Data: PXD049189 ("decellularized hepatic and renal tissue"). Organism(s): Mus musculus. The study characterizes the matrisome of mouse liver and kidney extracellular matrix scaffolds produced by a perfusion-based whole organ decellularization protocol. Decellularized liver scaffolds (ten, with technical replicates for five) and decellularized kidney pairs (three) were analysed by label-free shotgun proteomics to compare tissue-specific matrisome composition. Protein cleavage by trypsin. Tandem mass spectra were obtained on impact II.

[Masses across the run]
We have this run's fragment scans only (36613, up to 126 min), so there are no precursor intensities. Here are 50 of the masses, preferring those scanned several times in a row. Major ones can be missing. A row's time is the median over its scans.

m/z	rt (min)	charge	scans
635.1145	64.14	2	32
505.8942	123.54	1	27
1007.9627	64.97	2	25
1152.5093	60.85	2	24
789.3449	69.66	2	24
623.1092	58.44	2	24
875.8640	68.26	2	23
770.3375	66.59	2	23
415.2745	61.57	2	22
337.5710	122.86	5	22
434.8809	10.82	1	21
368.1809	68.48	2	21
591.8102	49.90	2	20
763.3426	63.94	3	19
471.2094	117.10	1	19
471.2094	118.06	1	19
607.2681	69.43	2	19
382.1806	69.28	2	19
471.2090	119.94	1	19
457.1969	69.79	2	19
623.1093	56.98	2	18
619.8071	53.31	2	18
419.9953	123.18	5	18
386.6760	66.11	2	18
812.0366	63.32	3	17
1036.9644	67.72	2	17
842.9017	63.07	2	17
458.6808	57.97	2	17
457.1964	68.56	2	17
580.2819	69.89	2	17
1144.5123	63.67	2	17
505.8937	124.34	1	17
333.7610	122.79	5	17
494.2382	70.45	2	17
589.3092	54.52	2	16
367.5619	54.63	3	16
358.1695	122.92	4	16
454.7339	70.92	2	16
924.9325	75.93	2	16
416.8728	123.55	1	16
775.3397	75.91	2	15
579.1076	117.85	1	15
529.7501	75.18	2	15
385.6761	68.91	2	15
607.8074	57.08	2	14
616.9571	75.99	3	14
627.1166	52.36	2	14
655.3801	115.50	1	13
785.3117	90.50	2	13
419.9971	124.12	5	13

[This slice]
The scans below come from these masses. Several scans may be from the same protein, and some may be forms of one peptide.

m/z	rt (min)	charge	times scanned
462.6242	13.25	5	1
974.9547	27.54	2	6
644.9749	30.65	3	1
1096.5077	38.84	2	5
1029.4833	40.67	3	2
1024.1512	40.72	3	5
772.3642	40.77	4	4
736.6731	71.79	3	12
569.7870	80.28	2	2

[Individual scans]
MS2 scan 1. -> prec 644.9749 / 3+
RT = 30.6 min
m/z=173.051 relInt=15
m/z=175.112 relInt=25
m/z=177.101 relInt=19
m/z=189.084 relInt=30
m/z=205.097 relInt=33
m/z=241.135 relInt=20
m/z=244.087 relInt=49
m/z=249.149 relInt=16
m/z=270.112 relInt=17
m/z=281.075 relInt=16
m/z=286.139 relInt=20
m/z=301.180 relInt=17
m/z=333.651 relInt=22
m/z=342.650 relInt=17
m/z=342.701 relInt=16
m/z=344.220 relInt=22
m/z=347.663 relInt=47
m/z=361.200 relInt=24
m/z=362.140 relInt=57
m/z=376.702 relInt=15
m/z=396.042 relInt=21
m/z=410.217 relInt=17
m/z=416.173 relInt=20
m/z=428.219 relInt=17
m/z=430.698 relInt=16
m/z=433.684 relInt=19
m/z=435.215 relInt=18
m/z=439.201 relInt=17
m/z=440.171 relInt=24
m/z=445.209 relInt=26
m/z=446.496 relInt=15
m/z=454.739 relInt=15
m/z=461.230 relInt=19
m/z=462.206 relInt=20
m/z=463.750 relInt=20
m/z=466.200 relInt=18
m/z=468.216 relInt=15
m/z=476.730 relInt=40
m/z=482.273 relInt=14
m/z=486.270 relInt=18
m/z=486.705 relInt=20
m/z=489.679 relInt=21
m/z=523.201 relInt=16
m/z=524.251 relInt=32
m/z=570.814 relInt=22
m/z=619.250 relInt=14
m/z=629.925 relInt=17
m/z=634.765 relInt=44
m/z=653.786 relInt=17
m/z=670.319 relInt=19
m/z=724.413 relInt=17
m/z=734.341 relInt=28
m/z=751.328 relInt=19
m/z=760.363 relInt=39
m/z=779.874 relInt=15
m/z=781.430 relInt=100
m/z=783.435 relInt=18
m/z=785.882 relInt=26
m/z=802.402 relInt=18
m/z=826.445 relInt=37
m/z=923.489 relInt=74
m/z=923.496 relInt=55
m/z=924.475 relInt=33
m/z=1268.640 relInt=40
Leading candidate: DGPP(ox)GPAGNSGSPGNP(ox)GIAGPK
Match probability: 25%
From: Collagen alpha-1(III) chain (Col3a1, P08121), if the peptide is right
Fragment ions: y10 923.50 | y14 1268.64 | y9 826.45 | b5 440.17 | b3 270.11 | y8-NH3^2 376.70

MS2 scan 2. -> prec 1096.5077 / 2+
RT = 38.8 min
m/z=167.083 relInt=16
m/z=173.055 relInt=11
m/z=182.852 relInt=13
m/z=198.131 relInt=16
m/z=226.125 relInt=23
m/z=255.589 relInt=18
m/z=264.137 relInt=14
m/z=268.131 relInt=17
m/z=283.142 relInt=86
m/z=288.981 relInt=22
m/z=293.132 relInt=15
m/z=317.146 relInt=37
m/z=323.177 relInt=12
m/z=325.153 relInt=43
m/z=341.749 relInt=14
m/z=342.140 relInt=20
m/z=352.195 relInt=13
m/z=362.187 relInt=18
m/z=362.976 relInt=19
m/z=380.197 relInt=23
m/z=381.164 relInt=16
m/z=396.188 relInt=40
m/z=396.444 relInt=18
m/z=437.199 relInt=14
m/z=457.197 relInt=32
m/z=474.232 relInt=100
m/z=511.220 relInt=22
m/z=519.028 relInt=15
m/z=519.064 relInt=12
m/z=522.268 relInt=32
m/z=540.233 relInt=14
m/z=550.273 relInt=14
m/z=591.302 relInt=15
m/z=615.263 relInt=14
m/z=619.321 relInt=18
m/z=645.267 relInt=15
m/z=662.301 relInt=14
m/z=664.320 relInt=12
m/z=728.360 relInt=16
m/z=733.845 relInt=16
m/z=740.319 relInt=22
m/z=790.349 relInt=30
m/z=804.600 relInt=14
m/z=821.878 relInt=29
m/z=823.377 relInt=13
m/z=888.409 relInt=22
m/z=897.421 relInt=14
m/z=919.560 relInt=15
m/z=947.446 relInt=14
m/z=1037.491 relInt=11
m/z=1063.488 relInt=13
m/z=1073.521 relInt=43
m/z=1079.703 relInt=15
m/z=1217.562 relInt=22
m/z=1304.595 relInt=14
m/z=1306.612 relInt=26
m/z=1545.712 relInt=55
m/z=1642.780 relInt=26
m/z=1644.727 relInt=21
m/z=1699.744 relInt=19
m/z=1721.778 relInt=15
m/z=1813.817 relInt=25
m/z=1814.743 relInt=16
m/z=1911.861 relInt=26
Leading candidate: GPAGPP(ox)GPP(ox)GASGSP(ox)GLQGMP(ox)GER
Match probability: 40%
From: Collagen alpha-1(III) chain (Col3a1, P08121), if the peptide is right
Fragment ions: y4 474.23 | b4 283.14 | y16 1545.71 | internal GPP(ox)G 325.15 | y10 1073.52 | y4-NH3 457.20 | y7 790.35 | y17^2 821.88 | y17 1642.78 | b21-H2O 1813.82 | b5 380.20 | b11 888.41 | y12 1217.56 | y18 1699.74 | b5-H2O 362.19 | internal GPP(ox) 268.13 | y6-NH3 645.27 | y13 1304.60 | y6 662.30

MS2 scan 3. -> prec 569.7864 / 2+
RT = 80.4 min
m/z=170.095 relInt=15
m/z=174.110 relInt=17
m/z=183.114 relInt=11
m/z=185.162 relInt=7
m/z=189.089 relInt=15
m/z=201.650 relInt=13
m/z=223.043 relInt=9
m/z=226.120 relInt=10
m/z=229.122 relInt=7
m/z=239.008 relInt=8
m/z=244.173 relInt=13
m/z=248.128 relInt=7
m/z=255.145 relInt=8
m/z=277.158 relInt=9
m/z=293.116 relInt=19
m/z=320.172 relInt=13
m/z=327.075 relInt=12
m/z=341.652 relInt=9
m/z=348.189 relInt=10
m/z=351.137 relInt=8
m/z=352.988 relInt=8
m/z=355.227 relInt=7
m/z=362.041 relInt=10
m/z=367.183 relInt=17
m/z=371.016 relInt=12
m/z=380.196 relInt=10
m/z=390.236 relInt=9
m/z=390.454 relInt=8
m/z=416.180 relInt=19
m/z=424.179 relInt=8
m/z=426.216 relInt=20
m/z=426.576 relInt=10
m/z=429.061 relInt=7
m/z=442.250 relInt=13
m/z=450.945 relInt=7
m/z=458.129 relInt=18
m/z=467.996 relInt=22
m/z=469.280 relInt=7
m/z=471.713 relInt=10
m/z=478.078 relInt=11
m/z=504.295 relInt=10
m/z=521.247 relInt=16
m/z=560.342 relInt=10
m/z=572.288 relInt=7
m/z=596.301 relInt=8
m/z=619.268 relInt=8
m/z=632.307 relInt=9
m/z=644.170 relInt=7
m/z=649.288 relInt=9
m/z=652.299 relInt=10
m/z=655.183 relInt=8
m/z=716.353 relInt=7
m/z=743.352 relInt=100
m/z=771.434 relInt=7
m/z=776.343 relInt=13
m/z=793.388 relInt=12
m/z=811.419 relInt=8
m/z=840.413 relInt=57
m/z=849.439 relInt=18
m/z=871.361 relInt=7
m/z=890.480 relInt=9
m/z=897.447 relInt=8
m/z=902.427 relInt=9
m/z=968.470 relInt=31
Leading candidate: GLAGPP(ox)GMP(ox)GPR
Match probability: 25%
Could also be: GLAGPPGM(ox)P(ox)GPR, 10%
From: Collagen alpha-1(III) chain (Col3a1, P08121), if the peptide is right
Fragment ions under the best match: y7 743.35 | y8 840.41 | y10 968.47 | y4 442.25 | internal AGP 226.12 | y2-NH3 255.15

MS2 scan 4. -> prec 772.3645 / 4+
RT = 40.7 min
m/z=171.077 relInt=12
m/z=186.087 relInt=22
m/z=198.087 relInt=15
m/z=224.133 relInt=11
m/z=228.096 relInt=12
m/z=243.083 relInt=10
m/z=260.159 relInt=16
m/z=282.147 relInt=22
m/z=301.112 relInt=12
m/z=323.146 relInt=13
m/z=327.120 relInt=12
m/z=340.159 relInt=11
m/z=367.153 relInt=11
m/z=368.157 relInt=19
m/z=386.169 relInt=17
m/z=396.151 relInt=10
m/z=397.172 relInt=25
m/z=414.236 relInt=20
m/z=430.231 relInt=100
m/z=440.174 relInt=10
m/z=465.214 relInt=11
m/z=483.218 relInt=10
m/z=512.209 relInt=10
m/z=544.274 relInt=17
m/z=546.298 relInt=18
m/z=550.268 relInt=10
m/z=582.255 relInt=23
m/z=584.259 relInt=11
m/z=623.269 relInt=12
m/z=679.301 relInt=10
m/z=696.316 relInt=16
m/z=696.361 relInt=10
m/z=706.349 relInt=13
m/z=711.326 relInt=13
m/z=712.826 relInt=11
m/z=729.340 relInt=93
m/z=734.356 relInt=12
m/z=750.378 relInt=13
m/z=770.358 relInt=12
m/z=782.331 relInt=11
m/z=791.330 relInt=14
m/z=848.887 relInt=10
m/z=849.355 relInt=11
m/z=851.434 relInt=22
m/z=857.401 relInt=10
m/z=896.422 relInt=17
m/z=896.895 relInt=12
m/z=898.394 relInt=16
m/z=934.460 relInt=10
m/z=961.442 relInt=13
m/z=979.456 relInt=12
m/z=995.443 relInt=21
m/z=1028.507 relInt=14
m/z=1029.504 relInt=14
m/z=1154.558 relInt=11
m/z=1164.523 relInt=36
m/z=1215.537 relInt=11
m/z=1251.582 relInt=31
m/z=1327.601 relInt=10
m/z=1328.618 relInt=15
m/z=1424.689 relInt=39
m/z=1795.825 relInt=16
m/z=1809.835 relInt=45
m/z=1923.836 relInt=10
Leading candidate: GDSGPP(ox)GPQGLQGIP(ox)GTGGPP(ox)GENGKP(ox)GEP(ox)GP(ox)K
Match probability: 35%
From: Collagen alpha-1(III) chain (Col3a1, P08121), if the peptide is right
Fragment ions: y4 430.23 | y7 729.34 | y19 1809.84 | y14 1424.69 | b13 1164.52 | internal PP(ox)GE 397.17 | internal QG 186.09 | internal P(ox)GTGG 386.17 | y19-H2O^2 896.42 | y2 260.16 | y28-NH3^2 1328.62 | b9-H2O 791.33 | y10 13C 1029.50 | y10 1028.51 | b11-H2O 961.44 | y7-H2O 711.33 | internal P(ox)G 171.08 | internal GEN 301.11 | y19-NH3^2 896.90 | b11 979.46 | internal GPQG 340.16 | y14^2 712.83 | b5-H2O 396.15 | internal P(ox)GTGGP 483.22 | y18^2 848.89 | y13 1327.60

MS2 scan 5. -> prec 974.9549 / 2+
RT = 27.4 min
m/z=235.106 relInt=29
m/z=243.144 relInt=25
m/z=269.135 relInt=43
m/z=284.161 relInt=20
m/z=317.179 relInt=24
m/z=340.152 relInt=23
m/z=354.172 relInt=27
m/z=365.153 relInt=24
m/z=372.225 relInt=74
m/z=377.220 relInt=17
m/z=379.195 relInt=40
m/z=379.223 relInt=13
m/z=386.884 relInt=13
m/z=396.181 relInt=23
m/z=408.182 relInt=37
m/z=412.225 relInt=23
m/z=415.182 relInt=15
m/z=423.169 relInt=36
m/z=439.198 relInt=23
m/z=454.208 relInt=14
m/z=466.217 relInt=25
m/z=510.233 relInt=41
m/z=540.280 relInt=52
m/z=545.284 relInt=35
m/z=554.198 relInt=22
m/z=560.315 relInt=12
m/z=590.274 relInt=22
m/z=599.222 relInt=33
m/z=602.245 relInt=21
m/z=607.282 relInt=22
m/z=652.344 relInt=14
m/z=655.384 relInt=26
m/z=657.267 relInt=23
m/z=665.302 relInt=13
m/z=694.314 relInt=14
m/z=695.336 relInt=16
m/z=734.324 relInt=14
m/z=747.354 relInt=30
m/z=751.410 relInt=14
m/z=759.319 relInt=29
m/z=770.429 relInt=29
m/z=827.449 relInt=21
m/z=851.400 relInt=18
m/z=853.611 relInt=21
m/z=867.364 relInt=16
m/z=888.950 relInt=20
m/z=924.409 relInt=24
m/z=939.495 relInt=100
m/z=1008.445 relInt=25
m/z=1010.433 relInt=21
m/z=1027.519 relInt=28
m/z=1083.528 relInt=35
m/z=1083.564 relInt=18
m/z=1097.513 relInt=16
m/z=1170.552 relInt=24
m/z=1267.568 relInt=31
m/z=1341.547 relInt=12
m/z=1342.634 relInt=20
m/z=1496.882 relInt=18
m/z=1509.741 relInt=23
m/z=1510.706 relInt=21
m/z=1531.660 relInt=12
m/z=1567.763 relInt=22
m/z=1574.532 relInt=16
Leading candidate: DGPP(ox)GPAGNSGSP(ox)GNP(ox)GIAGPK
Match probability: 35%
From: Collagen alpha-1(III) chain (Col3a1, P08121), if the peptide is right
Fragment ions: y10 939.50 | y4 372.23 | internal P(ox)GPAGN 510.23 | y12 1083.53 | y14-NH3 1267.57 | y7 655.38 | b4-H2O 365.15 | y13 1170.55 | internal P(ox)GIAG 412.23 | y17 1509.74 | b12 1010.43 | y20^2 888.95 | y3-NH3 284.16 | b8 665.30

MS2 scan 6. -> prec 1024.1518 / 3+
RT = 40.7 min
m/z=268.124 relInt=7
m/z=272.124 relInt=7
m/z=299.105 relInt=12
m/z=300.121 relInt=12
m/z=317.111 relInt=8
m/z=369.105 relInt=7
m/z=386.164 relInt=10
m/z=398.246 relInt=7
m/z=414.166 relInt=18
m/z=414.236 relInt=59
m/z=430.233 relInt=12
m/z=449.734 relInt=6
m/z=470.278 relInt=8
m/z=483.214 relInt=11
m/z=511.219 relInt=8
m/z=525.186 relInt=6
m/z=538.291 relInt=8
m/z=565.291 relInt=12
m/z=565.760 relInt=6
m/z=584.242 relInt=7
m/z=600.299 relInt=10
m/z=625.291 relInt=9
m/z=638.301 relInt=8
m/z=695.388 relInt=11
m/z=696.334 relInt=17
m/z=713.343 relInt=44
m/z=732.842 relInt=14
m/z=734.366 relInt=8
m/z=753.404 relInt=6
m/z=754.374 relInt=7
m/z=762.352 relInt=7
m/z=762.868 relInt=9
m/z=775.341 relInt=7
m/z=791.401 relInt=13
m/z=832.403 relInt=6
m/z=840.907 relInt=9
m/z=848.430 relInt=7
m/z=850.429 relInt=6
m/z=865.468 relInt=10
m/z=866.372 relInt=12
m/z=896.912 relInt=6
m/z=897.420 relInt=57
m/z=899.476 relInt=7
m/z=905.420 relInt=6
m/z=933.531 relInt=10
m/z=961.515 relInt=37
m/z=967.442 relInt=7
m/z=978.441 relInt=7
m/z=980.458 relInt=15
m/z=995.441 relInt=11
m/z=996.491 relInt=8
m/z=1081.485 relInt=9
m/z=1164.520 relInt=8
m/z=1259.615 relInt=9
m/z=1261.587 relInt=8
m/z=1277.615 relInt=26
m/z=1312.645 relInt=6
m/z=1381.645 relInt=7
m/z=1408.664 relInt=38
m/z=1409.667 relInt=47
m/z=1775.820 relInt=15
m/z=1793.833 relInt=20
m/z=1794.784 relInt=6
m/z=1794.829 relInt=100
Leading candidate: GDSGPP(ox)GPQGLQGIP(ox)GTGGPP(ox)GENGKP(ox)GEP(ox)GPK
Match probability: 35%
From: Collagen alpha-1(III) chain (Col3a1, P08121), if the peptide is right
Fragment ions: y4 414.24 | y19^2 897.42 | y14 13C 1409.67 | y7 713.34 | y14 1408.66 | b14 1277.62 | y19 1793.83 | b5 414.17 | y14-NH3^2 696.33 | y19-H2O 1775.82 | internal P(ox)GE 300.12 | b10 866.37 | y6 600.30 | b14-H2O 1259.62 | y18^2 840.91 | b13 1164.52 | internal PP(ox)GEN 511.22 | b4 317.11 | b7 584.24 | internal P(ox)GT 272.12 | y9^2 449.73

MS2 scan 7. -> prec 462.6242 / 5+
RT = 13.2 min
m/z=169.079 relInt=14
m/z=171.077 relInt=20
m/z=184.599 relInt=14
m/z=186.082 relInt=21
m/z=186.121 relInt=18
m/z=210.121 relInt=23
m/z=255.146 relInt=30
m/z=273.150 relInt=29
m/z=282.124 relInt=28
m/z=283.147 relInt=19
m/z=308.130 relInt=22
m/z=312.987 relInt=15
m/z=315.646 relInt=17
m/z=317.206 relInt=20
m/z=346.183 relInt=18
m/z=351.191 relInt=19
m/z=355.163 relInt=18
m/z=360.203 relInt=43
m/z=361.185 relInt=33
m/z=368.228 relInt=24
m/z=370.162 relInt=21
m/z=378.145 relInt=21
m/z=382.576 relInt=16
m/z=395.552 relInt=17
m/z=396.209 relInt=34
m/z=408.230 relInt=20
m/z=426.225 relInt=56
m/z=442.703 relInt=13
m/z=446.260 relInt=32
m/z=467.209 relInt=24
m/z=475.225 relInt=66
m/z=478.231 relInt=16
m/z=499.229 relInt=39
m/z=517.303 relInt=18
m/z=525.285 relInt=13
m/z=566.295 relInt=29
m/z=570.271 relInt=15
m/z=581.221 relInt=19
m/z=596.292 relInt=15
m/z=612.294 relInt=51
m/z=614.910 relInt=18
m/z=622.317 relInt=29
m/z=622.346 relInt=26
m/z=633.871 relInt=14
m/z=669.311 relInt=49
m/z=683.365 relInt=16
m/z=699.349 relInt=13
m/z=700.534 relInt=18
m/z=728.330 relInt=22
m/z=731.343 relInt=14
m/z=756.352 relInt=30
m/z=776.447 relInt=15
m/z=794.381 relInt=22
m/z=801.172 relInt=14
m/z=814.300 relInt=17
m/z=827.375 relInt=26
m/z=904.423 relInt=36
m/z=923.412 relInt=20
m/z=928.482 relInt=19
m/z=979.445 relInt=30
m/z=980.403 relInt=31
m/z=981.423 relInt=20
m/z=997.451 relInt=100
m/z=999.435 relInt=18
Leading candidate: GSP(ox)GP(ox)QGIKGESGKP(ox)GASGHNGER
Match probability: 35%
From: Collagen alpha-1(III) chain (Col3a1, P08121), if the peptide is right
Fragment ions: y10 997.45 | y4 475.23 | y5 612.29 | y6 669.31 | y10^2 499.23 | y3 361.19 | y10-NH3 980.40 | y7 756.35 | y10-H2O 979.45 | y17^3 566.30 | internal SGH 282.12 | y8 827.38 | y15^2 728.33 | y7-NH3^2 370.16 | y9^2 442.70

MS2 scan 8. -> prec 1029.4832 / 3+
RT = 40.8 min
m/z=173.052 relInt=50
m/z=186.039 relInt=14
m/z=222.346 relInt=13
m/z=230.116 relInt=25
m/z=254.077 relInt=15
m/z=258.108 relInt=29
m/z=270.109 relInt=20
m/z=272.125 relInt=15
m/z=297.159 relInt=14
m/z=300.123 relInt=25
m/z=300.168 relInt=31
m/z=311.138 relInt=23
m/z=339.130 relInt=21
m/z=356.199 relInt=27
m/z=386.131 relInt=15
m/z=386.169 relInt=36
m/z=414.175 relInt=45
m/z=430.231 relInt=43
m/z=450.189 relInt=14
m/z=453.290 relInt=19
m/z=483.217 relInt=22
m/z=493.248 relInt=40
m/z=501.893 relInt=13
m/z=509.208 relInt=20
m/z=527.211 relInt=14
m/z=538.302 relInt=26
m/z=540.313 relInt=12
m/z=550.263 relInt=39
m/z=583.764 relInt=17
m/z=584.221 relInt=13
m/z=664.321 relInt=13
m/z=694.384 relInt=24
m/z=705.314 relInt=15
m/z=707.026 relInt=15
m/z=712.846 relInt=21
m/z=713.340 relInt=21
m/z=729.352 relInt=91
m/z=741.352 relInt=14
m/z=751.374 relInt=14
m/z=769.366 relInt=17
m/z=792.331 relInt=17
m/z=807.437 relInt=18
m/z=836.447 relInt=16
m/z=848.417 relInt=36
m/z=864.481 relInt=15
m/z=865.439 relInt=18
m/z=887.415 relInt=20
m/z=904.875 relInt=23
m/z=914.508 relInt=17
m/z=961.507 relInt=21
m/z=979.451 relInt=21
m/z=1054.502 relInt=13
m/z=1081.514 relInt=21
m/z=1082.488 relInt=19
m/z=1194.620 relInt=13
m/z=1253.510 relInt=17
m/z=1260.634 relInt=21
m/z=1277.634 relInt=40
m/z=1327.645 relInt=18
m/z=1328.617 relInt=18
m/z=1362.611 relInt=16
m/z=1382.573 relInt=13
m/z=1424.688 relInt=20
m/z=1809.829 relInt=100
Leading candidate: GDSGPP(ox)GPQGLQGIP(ox)GTGGPP(ox)GENGKP(ox)GEP(ox)GP(ox)K
Match probability: 35%
From: Collagen alpha-1(III) chain (Col3a1, P08121), if the peptide is right
Fragment ions: y19 1809.83 | y7 729.35 | y4 430.23 | b14 1277.63 | internal PP(ox)GPQG 550.26 | internal P(ox)GTGG 386.17 | internal NGK 300.17 | internal P(ox)GE 300.12 | b11 979.45 | y14^2 712.85 | y14 1424.69 | b6-H2O 509.21 | y28-NH3^2 1328.62 | y13 1327.65 | b9-NH3 792.33 | internal P(ox)GT 272.13 | b6 527.21 | y15^2 741.35 | b7 584.22 | y22^2 1054.50 | y13^2 664.32

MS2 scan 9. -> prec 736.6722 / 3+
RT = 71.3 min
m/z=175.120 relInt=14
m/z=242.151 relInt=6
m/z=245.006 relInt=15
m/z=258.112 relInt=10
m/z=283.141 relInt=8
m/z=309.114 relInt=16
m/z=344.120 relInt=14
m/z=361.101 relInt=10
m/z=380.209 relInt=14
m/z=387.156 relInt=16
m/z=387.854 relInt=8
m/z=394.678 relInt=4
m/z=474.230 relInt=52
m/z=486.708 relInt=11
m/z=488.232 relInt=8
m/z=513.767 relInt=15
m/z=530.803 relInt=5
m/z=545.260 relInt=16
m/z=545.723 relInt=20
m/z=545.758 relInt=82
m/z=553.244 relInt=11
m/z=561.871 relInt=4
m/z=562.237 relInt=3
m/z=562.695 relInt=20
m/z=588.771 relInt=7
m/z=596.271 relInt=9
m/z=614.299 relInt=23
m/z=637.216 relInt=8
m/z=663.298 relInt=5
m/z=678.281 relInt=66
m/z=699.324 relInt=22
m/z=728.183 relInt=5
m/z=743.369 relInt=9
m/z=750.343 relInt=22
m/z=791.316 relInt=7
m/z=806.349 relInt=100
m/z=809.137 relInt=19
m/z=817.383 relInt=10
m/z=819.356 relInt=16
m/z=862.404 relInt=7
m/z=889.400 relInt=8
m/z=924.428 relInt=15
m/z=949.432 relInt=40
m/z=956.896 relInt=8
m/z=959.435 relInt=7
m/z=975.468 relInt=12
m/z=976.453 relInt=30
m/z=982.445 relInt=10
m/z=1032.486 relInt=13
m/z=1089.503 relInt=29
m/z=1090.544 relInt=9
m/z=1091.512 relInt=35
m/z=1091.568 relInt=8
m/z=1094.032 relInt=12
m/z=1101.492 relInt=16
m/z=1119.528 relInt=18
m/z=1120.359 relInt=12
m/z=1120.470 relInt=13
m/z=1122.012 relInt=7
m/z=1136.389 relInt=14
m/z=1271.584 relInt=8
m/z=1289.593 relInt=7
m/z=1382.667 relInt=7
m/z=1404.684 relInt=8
Leading candidate: GPAGPP(ox)GPP(ox)GASGSP(ox)GLQGM(ox)P(ox)GER
Match probability: 60%
From: Collagen alpha-1(III) chain (Col3a1, P08121), if the peptide is right
Fragment ions: y7 806.35 | y6 678.28 | y4 474.23 | a14 1091.51 | y9 976.45 | y10 1089.50 | b14 1119.53 | b14-H2O 1101.49 | y10^2 545.26 | y1 175.12 | b13 1032.49 | b12 975.47 | b10 817.38 | b16-H2O 1271.58 | b4 283.14 | y9-NH3 959.44 | y11^2 588.77 | b16 1289.59 | y7-H2O^2 394.68

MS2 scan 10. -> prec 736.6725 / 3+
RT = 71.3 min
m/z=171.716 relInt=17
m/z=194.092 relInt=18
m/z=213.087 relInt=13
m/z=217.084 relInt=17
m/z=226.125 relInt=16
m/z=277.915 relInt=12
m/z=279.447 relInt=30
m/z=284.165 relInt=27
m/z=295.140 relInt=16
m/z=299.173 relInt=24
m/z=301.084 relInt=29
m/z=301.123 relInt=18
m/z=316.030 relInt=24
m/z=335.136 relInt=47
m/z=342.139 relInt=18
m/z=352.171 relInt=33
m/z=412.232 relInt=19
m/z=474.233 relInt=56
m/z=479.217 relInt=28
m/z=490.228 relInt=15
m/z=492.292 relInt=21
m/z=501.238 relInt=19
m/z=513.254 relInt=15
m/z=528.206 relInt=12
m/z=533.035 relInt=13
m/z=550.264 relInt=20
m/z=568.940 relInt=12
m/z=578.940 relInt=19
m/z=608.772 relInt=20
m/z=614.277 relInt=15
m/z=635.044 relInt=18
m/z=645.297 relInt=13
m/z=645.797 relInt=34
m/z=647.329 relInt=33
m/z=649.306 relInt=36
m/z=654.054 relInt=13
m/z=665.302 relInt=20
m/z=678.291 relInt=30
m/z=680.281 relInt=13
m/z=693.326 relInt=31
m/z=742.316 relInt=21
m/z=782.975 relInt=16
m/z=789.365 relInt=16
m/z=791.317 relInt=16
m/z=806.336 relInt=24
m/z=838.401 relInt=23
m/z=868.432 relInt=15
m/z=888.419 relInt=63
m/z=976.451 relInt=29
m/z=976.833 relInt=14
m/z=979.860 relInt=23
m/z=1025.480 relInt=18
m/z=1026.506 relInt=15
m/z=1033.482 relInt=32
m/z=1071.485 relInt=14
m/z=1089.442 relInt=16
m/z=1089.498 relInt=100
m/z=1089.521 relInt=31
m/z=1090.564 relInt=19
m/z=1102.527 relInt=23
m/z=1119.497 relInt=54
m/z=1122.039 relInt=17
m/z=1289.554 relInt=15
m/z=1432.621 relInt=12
Leading candidate: GPAGPP(ox)GPP(ox)GASGSP(ox)GLQGM(ox)P(ox)GER
Match probability: 30%
From: Collagen alpha-1(III) chain (Col3a1, P08121), if the peptide is right
Fragment ions: y10 1089.50 | b11 888.42 | y4 474.23 | b14 1119.50 | y6 678.29 | y9 976.45 | y7 806.34 | internal GLQ 299.17 | y12-NH3^2 608.77 | b7 550.26 | b16 1289.55 | y10-H2O 1071.49

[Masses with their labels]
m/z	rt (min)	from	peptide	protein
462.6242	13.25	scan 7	GSP(ox)GP(ox)QGIKGESGKP(ox)GASGHNGER (only a guess)	Col3a1, if the peptide is right
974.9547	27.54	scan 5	DGPP(ox)GPAGNSGSP(ox)GNP(ox)GIAGPK (only a guess)	Col3a1, if the peptide is right
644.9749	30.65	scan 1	DGPP(ox)GPAGNSGSPGNP(ox)GIAGPK (only a guess)	Col3a1, if the peptide is right
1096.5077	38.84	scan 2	GPAGPP(ox)GPP(ox)GASGSP(ox)GLQGMP(ox)GER (only a guess)	Col3a1, if the peptide is right
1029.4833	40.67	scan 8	GDSGPP(ox)GPQGLQGIP(ox)GTGGPP(ox)GENGKP(ox)GEP(ox)GP(ox)K (only a guess)	Col3a1, if the peptide is right
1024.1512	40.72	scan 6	GDSGPP(ox)GPQGLQGIP(ox)GTGGPP(ox)GENGKP(ox)GEP(ox)GPK (only a guess)	Col3a1, if the peptide is right
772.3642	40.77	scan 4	GDSGPP(ox)GPQGLQGIP(ox)GTGGPP(ox)GENGKP(ox)GEP(ox)GP(ox)K (only a guess)	Col3a1, if the peptide is right
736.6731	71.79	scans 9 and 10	GPAGPP(ox)GPP(ox)GASGSP(ox)GLQGM(ox)P(ox)GER (uncertain)	Col3a1, if the peptide is right
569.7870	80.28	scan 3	GLAGPP(ox)GMP(ox)GPR (only a guess)	Col3a1, if the peptide is right